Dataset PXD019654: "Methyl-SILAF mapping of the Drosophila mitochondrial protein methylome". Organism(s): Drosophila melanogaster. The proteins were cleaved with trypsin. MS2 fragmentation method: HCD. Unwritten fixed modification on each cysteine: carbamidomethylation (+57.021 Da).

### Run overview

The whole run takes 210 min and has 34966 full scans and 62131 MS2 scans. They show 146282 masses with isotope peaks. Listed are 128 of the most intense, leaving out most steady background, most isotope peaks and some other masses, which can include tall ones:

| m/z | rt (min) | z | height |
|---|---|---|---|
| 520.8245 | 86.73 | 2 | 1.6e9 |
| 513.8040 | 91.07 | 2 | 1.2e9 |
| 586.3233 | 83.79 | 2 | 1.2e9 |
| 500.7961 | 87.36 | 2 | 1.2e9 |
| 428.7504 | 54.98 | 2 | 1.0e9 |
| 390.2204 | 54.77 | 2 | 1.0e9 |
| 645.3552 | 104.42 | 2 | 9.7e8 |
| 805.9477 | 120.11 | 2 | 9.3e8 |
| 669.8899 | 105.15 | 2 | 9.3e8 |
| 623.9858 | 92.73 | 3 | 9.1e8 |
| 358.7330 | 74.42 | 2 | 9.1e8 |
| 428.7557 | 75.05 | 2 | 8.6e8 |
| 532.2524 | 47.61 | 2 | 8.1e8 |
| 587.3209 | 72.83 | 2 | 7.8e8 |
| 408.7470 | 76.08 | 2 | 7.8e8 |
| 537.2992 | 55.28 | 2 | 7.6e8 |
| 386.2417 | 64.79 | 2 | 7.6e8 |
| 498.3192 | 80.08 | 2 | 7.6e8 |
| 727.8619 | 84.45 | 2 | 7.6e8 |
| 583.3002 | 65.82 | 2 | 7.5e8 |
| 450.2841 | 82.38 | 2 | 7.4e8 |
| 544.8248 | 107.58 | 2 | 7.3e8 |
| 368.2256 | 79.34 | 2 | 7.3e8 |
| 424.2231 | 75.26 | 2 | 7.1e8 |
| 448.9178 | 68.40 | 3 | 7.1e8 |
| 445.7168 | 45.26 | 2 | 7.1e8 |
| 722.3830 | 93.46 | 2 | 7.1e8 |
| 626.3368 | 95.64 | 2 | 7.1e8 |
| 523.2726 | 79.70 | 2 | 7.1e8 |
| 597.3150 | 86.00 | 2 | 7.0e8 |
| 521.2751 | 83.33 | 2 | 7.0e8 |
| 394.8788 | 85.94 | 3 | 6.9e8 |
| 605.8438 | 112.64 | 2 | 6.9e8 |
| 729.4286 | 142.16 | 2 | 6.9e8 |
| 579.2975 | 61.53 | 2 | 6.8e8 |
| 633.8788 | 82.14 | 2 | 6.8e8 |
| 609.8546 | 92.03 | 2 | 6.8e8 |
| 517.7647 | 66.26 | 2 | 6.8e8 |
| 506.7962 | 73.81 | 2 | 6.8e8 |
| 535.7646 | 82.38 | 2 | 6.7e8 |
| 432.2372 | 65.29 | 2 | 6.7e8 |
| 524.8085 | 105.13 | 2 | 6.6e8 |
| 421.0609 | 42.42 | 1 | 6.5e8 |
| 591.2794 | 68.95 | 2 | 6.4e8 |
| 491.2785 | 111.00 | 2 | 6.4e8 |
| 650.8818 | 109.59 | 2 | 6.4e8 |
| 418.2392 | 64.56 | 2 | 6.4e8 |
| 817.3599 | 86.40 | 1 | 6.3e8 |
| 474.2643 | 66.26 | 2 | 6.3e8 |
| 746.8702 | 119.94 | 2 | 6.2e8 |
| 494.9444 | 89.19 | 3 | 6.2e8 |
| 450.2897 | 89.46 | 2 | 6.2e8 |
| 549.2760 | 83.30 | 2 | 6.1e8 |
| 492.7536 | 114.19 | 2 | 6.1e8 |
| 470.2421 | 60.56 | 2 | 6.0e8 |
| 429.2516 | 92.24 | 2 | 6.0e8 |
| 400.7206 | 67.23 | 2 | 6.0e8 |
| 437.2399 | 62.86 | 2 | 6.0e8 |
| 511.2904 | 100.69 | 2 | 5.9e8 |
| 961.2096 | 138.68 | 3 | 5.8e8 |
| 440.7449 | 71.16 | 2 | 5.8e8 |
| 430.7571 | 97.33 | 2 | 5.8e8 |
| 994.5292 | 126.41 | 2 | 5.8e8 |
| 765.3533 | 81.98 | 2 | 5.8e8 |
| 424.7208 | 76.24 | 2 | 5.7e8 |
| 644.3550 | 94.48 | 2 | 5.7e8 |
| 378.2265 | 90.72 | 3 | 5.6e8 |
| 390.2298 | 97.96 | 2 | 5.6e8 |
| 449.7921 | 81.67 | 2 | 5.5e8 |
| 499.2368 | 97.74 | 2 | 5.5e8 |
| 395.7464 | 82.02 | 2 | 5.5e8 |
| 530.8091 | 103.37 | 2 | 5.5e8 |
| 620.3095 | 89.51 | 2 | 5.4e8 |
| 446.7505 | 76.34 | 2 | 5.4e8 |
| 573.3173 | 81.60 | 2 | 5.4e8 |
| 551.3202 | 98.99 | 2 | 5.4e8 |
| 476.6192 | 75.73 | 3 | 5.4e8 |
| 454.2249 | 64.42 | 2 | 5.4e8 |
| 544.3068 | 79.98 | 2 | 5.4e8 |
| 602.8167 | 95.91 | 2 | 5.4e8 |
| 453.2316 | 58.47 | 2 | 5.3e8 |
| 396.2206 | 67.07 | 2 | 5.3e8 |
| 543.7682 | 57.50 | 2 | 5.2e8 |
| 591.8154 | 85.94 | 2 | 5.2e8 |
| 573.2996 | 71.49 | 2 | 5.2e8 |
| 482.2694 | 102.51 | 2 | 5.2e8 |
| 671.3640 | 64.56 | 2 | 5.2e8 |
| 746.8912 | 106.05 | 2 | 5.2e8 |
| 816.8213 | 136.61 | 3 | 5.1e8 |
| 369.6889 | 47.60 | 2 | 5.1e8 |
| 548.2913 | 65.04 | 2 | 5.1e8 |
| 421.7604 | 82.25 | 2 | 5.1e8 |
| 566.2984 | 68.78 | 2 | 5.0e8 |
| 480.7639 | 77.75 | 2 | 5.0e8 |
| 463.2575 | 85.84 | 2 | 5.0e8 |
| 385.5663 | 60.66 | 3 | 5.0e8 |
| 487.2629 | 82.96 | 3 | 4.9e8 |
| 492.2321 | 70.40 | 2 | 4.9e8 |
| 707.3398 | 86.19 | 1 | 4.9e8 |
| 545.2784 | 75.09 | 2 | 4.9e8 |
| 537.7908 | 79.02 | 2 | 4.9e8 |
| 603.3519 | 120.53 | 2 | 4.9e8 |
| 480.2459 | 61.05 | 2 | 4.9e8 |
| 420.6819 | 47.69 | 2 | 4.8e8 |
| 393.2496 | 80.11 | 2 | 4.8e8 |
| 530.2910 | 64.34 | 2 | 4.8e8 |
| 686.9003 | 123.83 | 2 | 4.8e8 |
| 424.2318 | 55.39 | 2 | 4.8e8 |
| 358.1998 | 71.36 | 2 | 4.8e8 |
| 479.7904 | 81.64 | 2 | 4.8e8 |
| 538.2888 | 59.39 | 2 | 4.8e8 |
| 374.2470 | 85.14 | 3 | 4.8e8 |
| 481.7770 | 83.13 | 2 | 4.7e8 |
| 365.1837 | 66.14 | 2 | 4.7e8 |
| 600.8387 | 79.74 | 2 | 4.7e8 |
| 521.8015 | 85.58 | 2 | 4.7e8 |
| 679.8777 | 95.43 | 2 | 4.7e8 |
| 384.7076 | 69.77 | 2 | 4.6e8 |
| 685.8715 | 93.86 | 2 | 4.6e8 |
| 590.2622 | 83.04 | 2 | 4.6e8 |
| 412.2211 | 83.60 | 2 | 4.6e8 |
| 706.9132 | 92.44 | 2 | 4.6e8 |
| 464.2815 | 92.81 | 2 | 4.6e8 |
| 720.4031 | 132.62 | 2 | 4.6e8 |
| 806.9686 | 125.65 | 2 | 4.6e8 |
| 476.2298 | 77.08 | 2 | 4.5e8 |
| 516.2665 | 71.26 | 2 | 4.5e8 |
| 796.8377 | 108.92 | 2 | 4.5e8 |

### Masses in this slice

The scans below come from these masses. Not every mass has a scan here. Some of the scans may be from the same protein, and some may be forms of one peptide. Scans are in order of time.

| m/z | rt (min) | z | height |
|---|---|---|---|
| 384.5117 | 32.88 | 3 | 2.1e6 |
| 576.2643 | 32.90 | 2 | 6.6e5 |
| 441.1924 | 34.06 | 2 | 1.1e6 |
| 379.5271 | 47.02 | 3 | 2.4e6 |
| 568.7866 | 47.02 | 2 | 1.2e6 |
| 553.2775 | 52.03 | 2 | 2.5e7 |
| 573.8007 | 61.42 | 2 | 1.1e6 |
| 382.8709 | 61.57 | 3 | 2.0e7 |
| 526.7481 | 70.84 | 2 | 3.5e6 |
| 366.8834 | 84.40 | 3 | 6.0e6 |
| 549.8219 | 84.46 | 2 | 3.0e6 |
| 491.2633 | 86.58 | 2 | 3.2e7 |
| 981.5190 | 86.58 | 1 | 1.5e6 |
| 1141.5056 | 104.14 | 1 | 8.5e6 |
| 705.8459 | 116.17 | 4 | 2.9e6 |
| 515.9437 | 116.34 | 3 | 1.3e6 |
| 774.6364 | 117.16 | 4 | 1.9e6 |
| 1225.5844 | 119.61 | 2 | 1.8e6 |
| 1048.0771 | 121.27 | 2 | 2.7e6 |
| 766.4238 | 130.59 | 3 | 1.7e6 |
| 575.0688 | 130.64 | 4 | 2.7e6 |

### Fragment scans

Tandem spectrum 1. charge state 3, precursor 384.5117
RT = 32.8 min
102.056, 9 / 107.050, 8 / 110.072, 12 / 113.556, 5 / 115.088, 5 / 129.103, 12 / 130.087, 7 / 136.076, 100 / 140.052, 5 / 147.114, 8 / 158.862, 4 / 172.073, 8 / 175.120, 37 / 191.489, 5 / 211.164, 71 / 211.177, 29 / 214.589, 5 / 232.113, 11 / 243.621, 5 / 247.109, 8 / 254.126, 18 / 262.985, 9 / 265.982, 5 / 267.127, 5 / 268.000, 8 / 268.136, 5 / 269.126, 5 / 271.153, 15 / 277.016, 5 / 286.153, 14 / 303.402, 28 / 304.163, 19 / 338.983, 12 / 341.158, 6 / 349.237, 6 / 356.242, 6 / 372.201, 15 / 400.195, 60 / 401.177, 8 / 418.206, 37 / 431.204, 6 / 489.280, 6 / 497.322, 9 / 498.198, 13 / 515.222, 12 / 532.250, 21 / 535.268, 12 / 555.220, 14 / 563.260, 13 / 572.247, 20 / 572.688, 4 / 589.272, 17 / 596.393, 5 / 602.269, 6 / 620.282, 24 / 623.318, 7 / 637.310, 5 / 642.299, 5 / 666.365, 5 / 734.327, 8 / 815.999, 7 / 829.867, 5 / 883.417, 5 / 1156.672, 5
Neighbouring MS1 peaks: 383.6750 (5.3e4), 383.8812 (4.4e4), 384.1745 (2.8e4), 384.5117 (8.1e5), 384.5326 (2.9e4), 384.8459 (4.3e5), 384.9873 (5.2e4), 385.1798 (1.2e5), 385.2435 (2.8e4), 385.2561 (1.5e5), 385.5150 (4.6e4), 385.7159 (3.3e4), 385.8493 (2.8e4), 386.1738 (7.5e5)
First choice: NREYGNNER (confidence 0.99)
Marked peaks: 102.056 (immonium E) | 136.076 (immonium Y) | 172.073 (GN internal) | 175.120 (y1) | 254.126 (b2-NH3) | 271.153 (b2) | 286.153 (y2-H2O) | 304.163 (y2) | 372.201 (a3) | 400.195 (b3) | 401.177 (y3-NH3) | 418.206 (y3) | 515.222 (y4-NH3) | 532.250 (y4) | 535.268 (a4) | 563.260 (b4) | 572.247 (y5-NH3) | 589.272 (y5) | 602.269 (b5-H2O) | 620.282 (b5) | 734.327 (b6)

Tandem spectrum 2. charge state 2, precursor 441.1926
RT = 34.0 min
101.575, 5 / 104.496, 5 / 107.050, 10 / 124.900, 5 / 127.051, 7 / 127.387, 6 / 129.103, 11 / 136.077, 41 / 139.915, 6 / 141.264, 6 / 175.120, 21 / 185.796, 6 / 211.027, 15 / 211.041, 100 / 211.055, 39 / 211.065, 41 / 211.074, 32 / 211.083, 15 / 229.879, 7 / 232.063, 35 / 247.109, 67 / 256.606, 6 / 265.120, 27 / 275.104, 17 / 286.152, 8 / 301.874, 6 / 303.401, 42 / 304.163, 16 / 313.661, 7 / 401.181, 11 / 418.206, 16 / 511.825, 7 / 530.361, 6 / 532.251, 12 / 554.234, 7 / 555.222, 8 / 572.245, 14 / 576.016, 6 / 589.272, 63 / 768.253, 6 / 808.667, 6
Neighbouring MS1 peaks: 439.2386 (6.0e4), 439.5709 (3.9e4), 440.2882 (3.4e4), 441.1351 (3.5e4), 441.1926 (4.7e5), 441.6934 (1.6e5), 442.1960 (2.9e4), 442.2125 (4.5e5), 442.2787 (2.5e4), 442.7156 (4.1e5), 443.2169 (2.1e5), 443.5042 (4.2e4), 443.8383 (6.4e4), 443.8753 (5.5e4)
Against scan 1, this peptide measures about 270.14 Da lighter. Shared peaks include scan 1's y1, y2, y3, y4 and y5.
First choice: EYGNNER (confidence 0.99)
Marked peaks: 136.077 (immonium Y) | 175.120 (y1) | 265.120 (a2) | 275.104 (b2-H2O) | 286.152 (y2-H2O) | 304.163 (y2) | 401.181 (y3-NH3) | 418.206 (y3) | 532.251 (y4) | 572.245 (y5-NH3) | 589.272 (y5)

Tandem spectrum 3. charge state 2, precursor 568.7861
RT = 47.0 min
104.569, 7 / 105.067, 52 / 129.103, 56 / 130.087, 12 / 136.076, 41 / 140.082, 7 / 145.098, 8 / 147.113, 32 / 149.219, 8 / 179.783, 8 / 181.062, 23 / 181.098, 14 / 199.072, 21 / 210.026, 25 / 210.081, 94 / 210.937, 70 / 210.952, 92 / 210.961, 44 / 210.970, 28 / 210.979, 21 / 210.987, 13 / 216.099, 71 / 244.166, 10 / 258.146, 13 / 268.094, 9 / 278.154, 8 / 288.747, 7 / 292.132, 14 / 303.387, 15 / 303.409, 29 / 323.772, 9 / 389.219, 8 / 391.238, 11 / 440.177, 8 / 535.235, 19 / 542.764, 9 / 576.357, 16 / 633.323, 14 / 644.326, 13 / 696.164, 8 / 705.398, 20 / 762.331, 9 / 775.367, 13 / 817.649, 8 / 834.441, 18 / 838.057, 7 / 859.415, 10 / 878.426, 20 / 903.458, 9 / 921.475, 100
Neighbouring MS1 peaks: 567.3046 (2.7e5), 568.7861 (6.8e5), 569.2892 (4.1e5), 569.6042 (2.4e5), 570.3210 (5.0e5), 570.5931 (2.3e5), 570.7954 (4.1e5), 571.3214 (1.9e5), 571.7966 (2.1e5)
First choice: SQSEEGKLMK (confidence 0.99)
Marked peaks: 129.103 (y1-H2O) | 130.087 (y1-NH3) | 147.113 (y1) | 199.072 (b2-NH3) | 216.099 (b2) | 278.154 (y2) | 391.238 (y3) | 576.357 (y5) | 705.398 (y6) | 834.441 (y7) | 859.415 (b8) | 903.458 (y8-H2O) | 921.475 (y8)

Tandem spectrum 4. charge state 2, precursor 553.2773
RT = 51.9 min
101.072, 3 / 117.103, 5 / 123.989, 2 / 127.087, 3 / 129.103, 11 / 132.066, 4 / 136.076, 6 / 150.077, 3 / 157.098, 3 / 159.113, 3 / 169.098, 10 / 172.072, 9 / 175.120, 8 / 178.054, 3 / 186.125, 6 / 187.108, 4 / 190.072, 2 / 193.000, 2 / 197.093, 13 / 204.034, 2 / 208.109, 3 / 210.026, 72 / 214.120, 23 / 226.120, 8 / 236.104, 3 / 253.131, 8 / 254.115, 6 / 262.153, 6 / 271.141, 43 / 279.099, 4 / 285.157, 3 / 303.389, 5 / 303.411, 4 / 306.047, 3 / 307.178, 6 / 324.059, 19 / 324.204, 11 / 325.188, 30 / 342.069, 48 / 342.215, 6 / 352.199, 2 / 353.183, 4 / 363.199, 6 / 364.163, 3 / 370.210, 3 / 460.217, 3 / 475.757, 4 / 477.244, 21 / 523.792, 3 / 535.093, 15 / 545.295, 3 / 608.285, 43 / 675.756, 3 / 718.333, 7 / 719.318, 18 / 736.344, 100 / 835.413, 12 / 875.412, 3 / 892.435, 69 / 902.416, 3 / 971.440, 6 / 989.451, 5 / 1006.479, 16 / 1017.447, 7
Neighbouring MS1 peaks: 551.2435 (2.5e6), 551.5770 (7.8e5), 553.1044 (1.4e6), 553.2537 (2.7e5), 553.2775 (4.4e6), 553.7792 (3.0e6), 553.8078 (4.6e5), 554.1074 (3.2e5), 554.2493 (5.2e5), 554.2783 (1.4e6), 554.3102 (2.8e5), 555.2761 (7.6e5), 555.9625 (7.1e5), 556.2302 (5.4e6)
First choice: VNGVQMNTSR (confidence 0.99)
Marked peaks: 101.072 (immonium Q) | 129.103 (GV-CO internal) | 157.098 (GV internal) | 172.072 (NG internal) | 175.120 (y1) | 186.125 (a2) | 197.093 (b2-NH3) | 214.120 (b2) | 253.131 (b3-H2O) | 254.115 (b3-NH3) | 262.153 (y2) | 271.141 (b3) | 285.157 (GVQ internal) | 342.215 (a4) | 352.199 (b4-H2O) | 353.183 (b4-NH3) | 363.199 (y3) | 370.210 (b4) | 460.217 (y4-NH3) | 477.244 (y4) | 608.285 (y5) | 718.333 (y6-H2O) | 719.318 (y6-NH3) | 736.344 (y6) | 835.413 (y7) | 875.412 (y8-NH3) | 892.435 (y8) | 989.451 (y9-NH3) | 1006.479 (y9)

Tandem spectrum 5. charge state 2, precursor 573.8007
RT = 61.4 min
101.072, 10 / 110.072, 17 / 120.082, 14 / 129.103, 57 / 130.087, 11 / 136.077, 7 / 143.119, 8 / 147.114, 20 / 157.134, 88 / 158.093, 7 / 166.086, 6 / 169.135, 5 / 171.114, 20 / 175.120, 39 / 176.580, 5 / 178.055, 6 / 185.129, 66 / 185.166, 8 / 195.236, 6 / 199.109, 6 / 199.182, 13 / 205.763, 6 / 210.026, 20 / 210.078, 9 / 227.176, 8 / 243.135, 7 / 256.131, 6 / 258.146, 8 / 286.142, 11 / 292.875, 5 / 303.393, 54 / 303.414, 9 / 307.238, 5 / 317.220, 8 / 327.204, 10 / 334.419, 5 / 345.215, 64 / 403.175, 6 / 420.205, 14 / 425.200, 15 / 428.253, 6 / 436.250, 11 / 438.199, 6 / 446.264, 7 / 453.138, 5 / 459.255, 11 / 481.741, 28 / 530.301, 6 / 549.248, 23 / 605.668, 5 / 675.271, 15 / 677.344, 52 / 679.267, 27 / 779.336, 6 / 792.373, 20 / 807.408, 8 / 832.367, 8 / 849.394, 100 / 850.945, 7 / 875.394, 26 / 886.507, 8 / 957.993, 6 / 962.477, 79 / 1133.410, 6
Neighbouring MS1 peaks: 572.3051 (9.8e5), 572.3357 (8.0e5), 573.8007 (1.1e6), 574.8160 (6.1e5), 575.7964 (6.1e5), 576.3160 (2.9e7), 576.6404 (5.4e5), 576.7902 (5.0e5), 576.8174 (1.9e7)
First choice: ALLGDKENMR (confidence 0.99)
Marked peaks: 143.119 (LG-CO internal) | 157.134 (a2) | 158.093 (y1-NH3) | 171.114 (LG internal) | 175.120 (y1) | 185.129 (b2) | 199.182 (LL-CO internal) | 227.176 (LL internal) | 258.146 (KE internal) | 286.142 (LGD internal) | 403.175 (y3-NH3) | 420.205 (y3) | 425.200 (y7(2+)) | 481.741 (y8(2+)) | 549.248 (y4) | 677.344 (y5) | 792.373 (y6) | 832.367 (y7-NH3) | 849.394 (y7) | 962.477 (y8)

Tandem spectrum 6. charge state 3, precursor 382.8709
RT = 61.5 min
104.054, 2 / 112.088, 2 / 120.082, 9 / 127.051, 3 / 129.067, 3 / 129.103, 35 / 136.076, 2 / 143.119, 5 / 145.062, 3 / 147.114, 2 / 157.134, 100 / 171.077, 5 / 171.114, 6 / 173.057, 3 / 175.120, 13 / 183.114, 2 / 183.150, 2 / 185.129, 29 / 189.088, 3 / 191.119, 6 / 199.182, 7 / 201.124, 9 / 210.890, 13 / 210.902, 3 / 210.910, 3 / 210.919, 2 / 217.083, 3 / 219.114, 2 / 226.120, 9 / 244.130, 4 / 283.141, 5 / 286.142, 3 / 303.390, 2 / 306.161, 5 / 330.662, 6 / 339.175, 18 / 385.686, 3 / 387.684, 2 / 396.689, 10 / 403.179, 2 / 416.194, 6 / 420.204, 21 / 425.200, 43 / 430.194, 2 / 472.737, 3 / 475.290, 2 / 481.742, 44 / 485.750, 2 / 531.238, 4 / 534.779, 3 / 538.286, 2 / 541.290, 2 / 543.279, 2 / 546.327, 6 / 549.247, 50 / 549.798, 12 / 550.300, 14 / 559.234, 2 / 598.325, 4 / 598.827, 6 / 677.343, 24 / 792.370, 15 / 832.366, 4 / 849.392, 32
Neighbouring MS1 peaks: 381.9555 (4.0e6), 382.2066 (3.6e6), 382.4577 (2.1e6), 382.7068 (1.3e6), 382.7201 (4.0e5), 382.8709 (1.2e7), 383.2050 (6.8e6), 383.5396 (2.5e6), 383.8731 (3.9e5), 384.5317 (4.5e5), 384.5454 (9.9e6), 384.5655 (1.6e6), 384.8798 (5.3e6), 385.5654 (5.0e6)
The same neutral mass as scan 5, at another charge and at about the same time. The peaks in common include scan 5's y1, y3, y4, y5, y6, y7, y7(2+) and y8(2+).
First choice: ALLGDKENMR (confidence 0.99)
Marked peaks: 104.054 (immonium M) | 112.088 (immonium R-NH3) | 143.119 (LG-CO internal) | 145.062 (GD-CO internal) | 157.134 (a2) | 171.114 (LG internal) | 173.057 (GD internal) | 175.120 (y1) | 185.129 (b2) | 244.130 (DK internal) | 286.142 (LGD internal) | 306.161 (y2) | 330.662 (y5-NH3(2+)) | 339.175 (y5(2+)) | 387.684 (y6-H2O(2+)) | 396.689 (y6(2+)) | 403.179 (y3-NH3) | 416.194 (y7-H2O(2+)) | 420.204 (y3) | 425.200 (y7(2+)) | 430.194 (GDKE internal) | 472.737 (y8-H2O(2+)) | 481.742 (y8(2+)) | 531.238 (y4-H2O) | 538.286 (y9(2+)) | 549.247 (y4) | 677.343 (y5) | 792.370 (y6) | 832.366 (y7-NH3) | 849.392 (y7)

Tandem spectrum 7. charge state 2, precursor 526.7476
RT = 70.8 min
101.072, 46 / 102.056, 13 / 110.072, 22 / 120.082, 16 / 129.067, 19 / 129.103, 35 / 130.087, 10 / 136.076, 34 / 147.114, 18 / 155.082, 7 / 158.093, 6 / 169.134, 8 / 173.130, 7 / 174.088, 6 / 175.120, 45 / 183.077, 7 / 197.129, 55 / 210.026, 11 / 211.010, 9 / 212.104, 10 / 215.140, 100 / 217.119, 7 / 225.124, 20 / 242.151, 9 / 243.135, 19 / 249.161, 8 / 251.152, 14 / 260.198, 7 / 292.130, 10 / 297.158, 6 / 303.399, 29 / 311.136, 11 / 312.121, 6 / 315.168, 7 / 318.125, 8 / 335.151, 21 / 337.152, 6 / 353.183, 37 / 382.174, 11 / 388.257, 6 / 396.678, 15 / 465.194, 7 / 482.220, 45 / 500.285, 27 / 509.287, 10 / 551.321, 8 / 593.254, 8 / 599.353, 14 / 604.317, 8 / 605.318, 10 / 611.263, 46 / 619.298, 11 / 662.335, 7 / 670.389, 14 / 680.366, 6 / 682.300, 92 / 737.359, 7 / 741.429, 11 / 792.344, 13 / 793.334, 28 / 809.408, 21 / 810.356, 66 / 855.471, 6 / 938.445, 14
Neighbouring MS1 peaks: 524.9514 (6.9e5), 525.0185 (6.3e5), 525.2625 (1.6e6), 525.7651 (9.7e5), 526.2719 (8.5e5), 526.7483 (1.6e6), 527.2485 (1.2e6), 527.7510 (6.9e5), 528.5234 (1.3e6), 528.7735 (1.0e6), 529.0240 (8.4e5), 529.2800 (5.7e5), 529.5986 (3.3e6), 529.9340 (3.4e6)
First choice: EIQAEFCR (confidence 0.99)
Marked peaks: 101.072 (immonium Q) | 102.056 (a1) | 120.082 (immonium F) | 158.093 (y1-NH3) | 175.120 (y1) | 215.140 (a2) | 225.124 (b2-H2O) | 242.151 (IQ internal) | 243.135 (b2) | 318.125 (y2-NH3) | 335.151 (y2) | 353.183 (b3-H2O) | 396.678 (y6-H2O(2+)) | 465.194 (y3-NH3) | 482.220 (y3) | 593.254 (y4-H2O) | 611.263 (y4) | 682.300 (y5) | 792.344 (y6-H2O) | 793.334 (y6-NH3) | 810.356 (y6)

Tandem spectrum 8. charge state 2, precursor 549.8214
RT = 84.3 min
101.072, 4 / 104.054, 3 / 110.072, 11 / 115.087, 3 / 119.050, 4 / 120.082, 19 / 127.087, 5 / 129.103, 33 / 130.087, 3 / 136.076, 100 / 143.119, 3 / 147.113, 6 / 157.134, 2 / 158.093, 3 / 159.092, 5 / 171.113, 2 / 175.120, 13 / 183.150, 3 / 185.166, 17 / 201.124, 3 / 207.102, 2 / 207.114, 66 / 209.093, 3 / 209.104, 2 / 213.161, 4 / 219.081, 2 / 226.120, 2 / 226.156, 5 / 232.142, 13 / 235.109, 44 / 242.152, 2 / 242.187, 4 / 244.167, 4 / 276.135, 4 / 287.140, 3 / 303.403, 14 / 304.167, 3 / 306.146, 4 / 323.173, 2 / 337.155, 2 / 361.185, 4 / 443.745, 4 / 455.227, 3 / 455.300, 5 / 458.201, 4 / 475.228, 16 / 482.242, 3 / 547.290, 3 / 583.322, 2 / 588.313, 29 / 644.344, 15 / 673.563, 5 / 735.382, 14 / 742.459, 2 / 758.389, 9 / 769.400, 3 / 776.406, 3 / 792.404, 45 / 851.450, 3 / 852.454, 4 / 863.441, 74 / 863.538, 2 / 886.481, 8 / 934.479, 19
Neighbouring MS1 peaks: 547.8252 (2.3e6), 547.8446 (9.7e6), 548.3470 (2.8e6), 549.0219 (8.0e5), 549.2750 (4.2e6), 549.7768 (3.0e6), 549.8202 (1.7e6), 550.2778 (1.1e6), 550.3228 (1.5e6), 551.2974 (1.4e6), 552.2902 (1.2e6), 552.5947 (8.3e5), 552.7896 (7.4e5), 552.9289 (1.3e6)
First choice: VLKNPKDWV (confidence 0.90)
Marked peaks: 159.092 (immonium W) | 185.166 (a2) | 213.161 (b2) | 304.167 (y2) | 443.745 (y7(2+)) | 455.300 (b4) | 547.290 (y4) | 644.344 (y5) | 758.389 (y6) | 886.481 (y7)
Probably co-isolated: YAAGFLNEGR, charge 2, m/z 549.28; its peaks: 175.120 (y1) | 232.142 (y2) | 235.109 (b2) | 306.146 (b3) | 361.185 (y3) | 475.228 (y4) | 588.313 (y5) | 735.382 (y6) | 792.404 (y7) | 863.441 (y8) | 934.479 (y9)

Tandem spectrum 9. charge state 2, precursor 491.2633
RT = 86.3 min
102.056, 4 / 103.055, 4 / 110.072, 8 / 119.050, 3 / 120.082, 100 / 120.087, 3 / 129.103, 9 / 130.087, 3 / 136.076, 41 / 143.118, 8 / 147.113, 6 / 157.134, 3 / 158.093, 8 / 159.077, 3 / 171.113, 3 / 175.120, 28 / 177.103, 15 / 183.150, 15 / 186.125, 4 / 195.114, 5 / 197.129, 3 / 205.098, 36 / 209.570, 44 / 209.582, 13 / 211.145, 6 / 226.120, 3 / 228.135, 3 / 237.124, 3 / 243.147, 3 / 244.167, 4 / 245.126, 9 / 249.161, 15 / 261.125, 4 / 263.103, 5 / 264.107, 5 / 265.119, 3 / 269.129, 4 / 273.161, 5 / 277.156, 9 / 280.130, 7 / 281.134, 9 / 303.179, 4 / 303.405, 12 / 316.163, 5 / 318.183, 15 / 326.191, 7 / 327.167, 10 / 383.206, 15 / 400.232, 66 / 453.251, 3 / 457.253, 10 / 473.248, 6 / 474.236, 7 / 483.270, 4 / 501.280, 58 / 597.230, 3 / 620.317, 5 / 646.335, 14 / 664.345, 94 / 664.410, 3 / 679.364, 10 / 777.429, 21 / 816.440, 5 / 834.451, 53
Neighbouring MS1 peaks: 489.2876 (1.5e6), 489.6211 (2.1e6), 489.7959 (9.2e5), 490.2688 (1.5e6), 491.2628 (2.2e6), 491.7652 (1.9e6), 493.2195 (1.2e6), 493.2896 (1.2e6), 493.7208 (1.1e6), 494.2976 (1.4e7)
First choice: FGLYTPGAR (confidence 0.99)
Marked peaks: 120.082 (immonium F) | 136.076 (immonium Y) | 143.118 (GL-CO internal) | 158.093 (y1-NH3) | 171.113 (GL internal) | 175.120 (y1) | 177.103 (a2) | 205.098 (b2) | 226.120 (PGA internal) | 237.124 (YT-CO internal) | 249.161 (LY-CO internal) | 265.119 (YT internal) | 277.156 (LY internal) | 303.179 (y3) | 318.183 (b3) | 327.167 (TPGA internal) | 383.206 (y4-NH3) | 400.232 (y4) | 483.270 (y5-H2O) | 501.280 (y5) | 646.335 (y6-H2O) | 664.345 (y6) | 777.429 (y7) | 816.440 (y8-H2O) | 834.451 (y8)

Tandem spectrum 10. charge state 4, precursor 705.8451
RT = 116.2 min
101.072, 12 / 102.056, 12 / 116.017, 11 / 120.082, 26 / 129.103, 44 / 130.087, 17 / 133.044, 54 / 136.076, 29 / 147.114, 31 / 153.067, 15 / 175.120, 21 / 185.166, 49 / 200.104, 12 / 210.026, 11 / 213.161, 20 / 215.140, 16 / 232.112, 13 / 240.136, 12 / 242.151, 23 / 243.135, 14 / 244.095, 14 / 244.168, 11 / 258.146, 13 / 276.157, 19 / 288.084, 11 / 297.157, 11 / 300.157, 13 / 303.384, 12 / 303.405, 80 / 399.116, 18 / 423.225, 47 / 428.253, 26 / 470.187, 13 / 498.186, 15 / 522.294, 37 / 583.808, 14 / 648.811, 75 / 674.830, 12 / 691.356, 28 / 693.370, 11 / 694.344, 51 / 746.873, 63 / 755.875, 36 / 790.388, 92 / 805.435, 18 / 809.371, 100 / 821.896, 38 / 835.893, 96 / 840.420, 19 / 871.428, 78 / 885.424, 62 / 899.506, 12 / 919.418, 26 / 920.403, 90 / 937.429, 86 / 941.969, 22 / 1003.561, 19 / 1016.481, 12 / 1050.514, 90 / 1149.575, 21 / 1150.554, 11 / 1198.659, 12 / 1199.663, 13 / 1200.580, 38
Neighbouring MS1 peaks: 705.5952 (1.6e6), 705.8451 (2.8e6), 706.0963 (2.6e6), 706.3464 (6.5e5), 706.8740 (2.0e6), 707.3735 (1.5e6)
First choice: VDRWERPEGGGGITCVLQDGDVFEK with an M+1 precursor (confidence 0.90)
Marked peaks: 101.072 (immonium Q) | 102.056 (immonium E) | 120.082 (immonium F) | 129.103 (y1-H2O) | 130.087 (y1-NH3) | 133.044 (immonium C(cam)) | 147.114 (y1) | 185.166 (VL-CO internal) | 213.161 (VL internal) | 215.140 (IT internal) | 242.151 (LQ internal) | 244.095 (QD internal) | 258.146 (y2-H2O) | 276.157 (y2) | 288.084 (DGD internal) | 423.225 (y3) | 522.294 (y4) | 648.811 (b12(2+)) | 694.344 (y6) | 746.873 (b14-H2O(2+)) | 755.875 (b14(2+)) | 809.371 (y7) | 835.893 (b15(2+)) | 885.424 (b16(2+)) | 919.418 (y8-H2O) | 920.403 (y8-NH3) | 937.429 (y8) | 941.969 (b17(2+)) | 1050.514 (y9) | 1149.575 (y10)

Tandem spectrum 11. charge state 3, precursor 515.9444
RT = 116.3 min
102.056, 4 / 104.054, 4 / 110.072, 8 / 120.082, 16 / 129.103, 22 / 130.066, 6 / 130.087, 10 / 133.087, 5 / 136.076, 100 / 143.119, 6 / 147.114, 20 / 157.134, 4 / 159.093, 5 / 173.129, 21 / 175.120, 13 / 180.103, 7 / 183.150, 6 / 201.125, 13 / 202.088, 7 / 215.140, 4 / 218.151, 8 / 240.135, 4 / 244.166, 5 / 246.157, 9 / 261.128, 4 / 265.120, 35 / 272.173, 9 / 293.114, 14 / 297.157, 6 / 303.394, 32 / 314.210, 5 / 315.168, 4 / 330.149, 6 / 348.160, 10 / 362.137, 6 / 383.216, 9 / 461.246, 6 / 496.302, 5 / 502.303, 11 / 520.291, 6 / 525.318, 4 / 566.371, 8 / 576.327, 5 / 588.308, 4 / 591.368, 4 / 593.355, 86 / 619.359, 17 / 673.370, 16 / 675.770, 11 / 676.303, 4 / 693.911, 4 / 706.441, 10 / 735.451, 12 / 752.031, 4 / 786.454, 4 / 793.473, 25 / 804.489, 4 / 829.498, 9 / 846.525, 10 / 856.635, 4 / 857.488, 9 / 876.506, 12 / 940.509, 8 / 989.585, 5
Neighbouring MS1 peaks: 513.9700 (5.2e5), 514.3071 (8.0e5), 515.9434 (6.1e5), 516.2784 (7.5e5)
First choice: YESILM(ox)SLPLHAR (confidence 0.99)
Marked peaks: 102.056 (immonium E) | 104.054 (immonium M) | 110.072 (immonium H) | 136.076 (immonium Y) | 173.129 (SI-CO internal) | 175.120 (y1) | 201.125 (SI internal) | 246.157 (y2) | 261.128 (LM(ox) internal) | 265.120 (a2) | 293.114 (b2) | 314.210 (SIL internal) | 330.149 (LM(ox)S-H2O internal) | 348.160 (LM(ox)S internal) | 362.137 (b3-H2O) | 383.216 (y3) | 461.246 (SILM(ox) internal) | 496.302 (y4) | 576.327 (y5-NH3) | 588.308 (b5-H2O) | 593.355 (y5) | 706.441 (y6) | 793.473 (y7) | 876.506 (y8-CH4SO) | 940.509 (y8)

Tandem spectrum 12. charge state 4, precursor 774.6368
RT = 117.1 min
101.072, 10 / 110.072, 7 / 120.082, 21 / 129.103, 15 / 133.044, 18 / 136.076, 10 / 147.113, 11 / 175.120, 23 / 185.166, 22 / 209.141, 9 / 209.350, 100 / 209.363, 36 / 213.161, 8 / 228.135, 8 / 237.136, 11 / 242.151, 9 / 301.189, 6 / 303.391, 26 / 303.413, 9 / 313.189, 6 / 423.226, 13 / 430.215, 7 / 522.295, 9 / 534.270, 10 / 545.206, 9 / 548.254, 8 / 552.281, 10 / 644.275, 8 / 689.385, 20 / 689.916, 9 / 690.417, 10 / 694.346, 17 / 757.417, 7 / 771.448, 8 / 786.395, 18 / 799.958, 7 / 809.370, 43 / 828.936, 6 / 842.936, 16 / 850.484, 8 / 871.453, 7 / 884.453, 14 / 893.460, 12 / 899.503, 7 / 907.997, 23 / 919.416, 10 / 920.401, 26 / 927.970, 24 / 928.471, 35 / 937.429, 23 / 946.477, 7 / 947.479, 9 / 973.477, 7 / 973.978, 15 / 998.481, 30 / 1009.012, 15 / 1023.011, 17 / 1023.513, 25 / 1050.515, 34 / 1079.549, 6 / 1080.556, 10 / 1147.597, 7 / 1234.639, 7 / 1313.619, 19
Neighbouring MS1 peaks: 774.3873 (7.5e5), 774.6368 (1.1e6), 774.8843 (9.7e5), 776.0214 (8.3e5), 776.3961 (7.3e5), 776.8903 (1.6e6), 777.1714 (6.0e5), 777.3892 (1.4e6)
First choice: FKVDRWERPEGGGGITCVLQDGDVFEK with an M+1 precursor (confidence 0.90)
Marked peaks: 101.072 (immonium Q) | 120.082 (immonium F) | 129.103 (y1-H2O) | 133.044 (immonium C(cam)) | 147.113 (y1) | 228.135 (GGI internal) | 423.226 (y3) | 522.295 (y4) | 694.346 (y6) | 786.395 (b14(2+)) | 809.370 (y7) | 842.936 (b15(2+)) | 884.453 (b16-H2O(2+)) | 893.460 (b16(2+)) | 919.416 (y8-H2O) | 920.401 (y8-NH3) | 937.429 (y8) | 973.477 (b17(2+)) | 973.978 (b17(2+) M+1) | 1023.011 (b18(2+)) | 1023.513 (b18(2+) M+1) | 1050.515 (y9) | 1079.549 (b19(2+))

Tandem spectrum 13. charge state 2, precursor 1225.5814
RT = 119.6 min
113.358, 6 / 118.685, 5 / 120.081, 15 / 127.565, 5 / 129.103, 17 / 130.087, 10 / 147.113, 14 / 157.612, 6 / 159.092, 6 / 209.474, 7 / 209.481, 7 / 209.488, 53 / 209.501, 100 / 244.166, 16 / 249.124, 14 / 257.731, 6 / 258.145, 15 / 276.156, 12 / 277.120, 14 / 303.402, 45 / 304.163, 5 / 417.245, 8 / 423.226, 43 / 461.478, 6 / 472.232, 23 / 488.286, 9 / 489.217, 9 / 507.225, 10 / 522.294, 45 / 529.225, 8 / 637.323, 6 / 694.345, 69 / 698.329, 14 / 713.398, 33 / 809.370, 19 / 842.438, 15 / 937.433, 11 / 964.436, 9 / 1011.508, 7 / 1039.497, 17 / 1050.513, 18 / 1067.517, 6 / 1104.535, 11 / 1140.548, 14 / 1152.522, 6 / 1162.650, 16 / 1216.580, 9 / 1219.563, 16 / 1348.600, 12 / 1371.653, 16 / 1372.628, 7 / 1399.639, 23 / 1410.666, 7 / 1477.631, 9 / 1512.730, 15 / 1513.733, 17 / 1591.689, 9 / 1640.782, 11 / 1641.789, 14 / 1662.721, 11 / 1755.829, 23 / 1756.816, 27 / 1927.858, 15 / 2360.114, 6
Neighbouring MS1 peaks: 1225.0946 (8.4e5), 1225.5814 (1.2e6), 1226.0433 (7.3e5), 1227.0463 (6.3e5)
First choice: WERPEGGGGITCVLQDGDVFEK with an M+1 precursor (confidence 0.99)
Marked peaks: 120.081 (immonium F) | 129.103 (y1-H2O) | 130.087 (y1-NH3) | 147.113 (y1) | 159.092 (immonium W) | 249.124 (FE-CO internal) | 258.145 (y2-H2O) | 276.156 (y2) | 277.120 (FE internal) | 423.226 (y3) | 472.232 (b3) | 522.294 (y4) | 637.323 (y5) | 694.345 (y6) | 698.329 (b5) | 809.370 (y7) | 937.433 (y8) | 964.436 (b18(2+)) | 1011.508 (a10) | 1039.497 (b10) | 1050.513 (y9) | 1067.517 (y20(2+)) | 1140.548 (b11) | 1371.653 (a13) | 1399.639 (b13) | 1410.666 (y12) | 1512.730 (b14) | 1513.733 (b14 M+1) | 1640.782 (b15) | 1641.789 (b15 M+1) | 1755.829 (b16) | 1927.858 (b18)

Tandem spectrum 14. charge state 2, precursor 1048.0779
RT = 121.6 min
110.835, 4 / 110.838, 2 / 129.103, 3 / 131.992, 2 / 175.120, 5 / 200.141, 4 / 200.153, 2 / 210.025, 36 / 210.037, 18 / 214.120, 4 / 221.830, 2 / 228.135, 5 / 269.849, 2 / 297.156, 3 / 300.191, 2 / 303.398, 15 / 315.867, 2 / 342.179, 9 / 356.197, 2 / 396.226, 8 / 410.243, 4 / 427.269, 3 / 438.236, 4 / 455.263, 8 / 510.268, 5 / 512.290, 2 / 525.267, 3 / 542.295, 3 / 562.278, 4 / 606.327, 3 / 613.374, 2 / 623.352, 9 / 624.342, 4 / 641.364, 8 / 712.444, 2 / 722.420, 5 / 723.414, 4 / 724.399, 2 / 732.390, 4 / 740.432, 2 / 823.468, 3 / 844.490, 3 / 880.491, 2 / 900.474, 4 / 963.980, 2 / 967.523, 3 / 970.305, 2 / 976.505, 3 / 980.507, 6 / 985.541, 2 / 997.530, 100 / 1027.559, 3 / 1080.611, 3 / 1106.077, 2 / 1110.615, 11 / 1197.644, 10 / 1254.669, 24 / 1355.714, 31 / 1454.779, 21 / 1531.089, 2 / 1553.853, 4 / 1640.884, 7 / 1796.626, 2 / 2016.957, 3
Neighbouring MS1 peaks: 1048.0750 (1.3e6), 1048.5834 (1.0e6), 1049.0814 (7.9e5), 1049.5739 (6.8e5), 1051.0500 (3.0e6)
First choice: AGVNISVVTGSLPPAAVQQMR (confidence 0.99)
Marked peaks: 175.120 (y1) | 200.141 (a3) | 214.120 (VN internal) | 228.135 (b3) | 300.191 (ISV internal) | 342.179 (b4) | 356.197 (VQQ internal) | 427.269 (a5) | 438.236 (b5-NH3) | 455.263 (b5) | 525.267 (b6-NH3) | 542.295 (b6) | 562.278 (y4) | 613.374 (a7) | 623.352 (b7-H2O) | 624.342 (b7-NH3) | 641.364 (b7) | 722.420 (b8-H2O) | 723.414 (b8-NH3) | 732.390 (y6) | 740.432 (b8) | 823.468 (b9-H2O) | 880.491 (b10-H2O) | 900.474 (y8) | 967.523 (b11-H2O) | 980.507 (y9-NH3) | 985.541 (b11) | 997.530 (y9) | 1080.611 (b12-H2O) | 1110.615 (y10) | 1197.644 (y11) | 1254.669 (y12) | 1355.714 (y13) | 1454.779 (y14) | 1553.853 (y15) | 1640.884 (y16)

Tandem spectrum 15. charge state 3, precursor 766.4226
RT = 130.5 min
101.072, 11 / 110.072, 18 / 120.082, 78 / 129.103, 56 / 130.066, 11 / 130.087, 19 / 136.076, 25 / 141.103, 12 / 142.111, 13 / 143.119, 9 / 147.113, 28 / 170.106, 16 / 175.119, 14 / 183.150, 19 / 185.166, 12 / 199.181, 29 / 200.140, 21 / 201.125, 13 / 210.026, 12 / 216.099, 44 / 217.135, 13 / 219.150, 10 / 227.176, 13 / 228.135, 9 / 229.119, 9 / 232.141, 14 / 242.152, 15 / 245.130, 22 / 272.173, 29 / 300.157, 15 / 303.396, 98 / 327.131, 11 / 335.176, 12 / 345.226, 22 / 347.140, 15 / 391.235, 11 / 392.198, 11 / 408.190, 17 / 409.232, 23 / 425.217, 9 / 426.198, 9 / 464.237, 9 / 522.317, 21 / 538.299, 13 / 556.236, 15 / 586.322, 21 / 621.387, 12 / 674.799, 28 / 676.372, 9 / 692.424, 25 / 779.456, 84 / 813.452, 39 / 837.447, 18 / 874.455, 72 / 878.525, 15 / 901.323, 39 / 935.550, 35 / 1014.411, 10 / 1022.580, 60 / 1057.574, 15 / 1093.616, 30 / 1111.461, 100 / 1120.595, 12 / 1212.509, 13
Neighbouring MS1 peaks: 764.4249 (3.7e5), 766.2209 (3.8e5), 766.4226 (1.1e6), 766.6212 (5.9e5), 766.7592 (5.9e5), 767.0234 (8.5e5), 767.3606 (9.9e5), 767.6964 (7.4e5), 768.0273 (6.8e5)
First choice: NLKEGASLPFFASGVSAVIHPR (confidence 0.99)
Marked peaks: 110.072 (immonium H) | 120.082 (immonium F) | 170.106 (b3-NH3(2+)) | 175.119 (y1) | 200.140 (a2) | 216.099 (GAS internal) | 228.135 (b2) | 272.173 (y2) | 392.198 (PFF internal) | 409.232 (y3) | 522.317 (y4) | 621.387 (y5) | 692.424 (y6) | 779.456 (y7) | 813.452 (b8) | 878.525 (y8) | 935.550 (y9) | 1022.580 (y10) | 1057.574 (b10) | 1093.616 (y11)

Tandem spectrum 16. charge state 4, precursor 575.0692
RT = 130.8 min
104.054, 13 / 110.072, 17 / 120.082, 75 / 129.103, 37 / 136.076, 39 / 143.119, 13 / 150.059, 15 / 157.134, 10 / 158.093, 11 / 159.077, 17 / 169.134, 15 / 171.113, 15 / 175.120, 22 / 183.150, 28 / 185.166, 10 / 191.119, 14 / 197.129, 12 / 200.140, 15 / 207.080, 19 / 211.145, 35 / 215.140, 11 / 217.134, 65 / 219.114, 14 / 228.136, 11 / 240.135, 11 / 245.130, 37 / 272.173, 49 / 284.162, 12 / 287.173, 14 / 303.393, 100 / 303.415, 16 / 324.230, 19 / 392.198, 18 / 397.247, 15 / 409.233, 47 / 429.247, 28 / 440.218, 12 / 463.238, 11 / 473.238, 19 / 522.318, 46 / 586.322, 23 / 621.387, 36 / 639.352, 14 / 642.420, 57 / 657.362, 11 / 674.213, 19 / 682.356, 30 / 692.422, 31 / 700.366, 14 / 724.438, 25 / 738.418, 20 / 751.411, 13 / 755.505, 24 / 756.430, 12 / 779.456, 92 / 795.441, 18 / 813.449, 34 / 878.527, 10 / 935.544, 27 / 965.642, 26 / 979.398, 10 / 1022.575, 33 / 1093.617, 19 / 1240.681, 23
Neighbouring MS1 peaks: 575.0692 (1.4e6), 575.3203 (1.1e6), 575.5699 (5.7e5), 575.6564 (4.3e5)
The same neutral mass as scan 15, at another charge and at about the same time. Shared peaks include that scan's y4, y5, y6, y7, y8, y9, y10 and y11.
First choice: NLKEGASLPFFASGVSAVIHPR (confidence 0.99)
Marked peaks: 110.072 (immonium H) | 120.082 (immonium F) | 143.119 (AV-CO internal) | 158.093 (y1-NH3) | 159.077 (AS internal) | 171.113 (AV internal) | 175.120 (y1) | 183.150 (LP-CO internal) | 191.119 (FA-CO internal) | 200.140 (a2) | 211.145 (LP internal) | 217.134 (PF-CO internal) | 219.114 (FA internal) | 228.136 (b2) | 245.130 (PF internal) | 272.173 (y2) | 392.198 (PFF internal) | 409.233 (y3) | 463.238 (PFFA internal) | 522.318 (y4) | 621.387 (y5) | 682.356 (b7-H2O) | 692.422 (y6) | 700.366 (b7) | 779.456 (y7) | 795.441 (b8-H2O) | 813.449 (b8) | 878.527 (y8) | 935.544 (y9) | 1022.575 (y10) | 1093.617 (y11) | 1240.681 (y12)

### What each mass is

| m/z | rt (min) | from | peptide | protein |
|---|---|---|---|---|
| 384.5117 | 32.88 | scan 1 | NREYGNNER | Coprox |
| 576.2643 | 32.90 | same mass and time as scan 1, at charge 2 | NREYGNNER | Coprox |
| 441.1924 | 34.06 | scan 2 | EYGNNER | Coprox |
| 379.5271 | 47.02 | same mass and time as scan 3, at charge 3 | SQSEEGKLMK | Coprox |
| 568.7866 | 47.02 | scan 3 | SQSEEGKLMK | Coprox |
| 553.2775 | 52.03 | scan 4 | VNGVQMNTSR | Coprox |
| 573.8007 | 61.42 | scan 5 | ALLGDKENMR | Coprox |
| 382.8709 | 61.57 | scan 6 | ALLGDKENMR | Coprox |
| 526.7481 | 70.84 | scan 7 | EIQAEFCR | Coprox |
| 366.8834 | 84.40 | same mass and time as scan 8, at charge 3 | VLKNPKDWV | Coprox |
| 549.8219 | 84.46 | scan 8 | VLKNPKDWV | Coprox |
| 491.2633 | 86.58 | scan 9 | FGLYTPGAR | Coprox |
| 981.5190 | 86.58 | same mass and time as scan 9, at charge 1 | FGLYTPGAR | Coprox |
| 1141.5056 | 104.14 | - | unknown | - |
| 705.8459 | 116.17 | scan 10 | VDRWERPEGGGGITCVLQDGDVFEK with an M+1 precursor | Coprox |
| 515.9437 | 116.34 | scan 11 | YESILM(ox)SLPLHAR | Coprox |
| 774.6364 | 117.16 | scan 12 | FKVDRWERPEGGGGITCVLQDGDVFEK with an M+1 precursor | Coprox |
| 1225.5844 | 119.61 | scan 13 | WERPEGGGGITCVLQDGDVFEK with an M+1 precursor | Coprox |
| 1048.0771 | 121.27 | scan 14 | AGVNISVVTGSLPPAAVQQMR | Coprox |
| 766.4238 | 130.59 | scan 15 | NLKEGASLPFFASGVSAVIHPR | Coprox |
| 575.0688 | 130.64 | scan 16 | NLKEGASLPFFASGVSAVIHPR | Coprox |

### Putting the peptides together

- Scans 1, 2, 3, 4, 5, 6, 7, 8, 9, 10, 11, 12, 13, 14, 15 and 16: 14 peptides of Oxygen-dependent coproporphyrinogen-III oxidase (Coprox, Q9V3D2). These scans cover residues 57-66, 77-86, 95-102, 114-161, 166-187, 311-319, 342-363 and 372-390 of its 390 residues.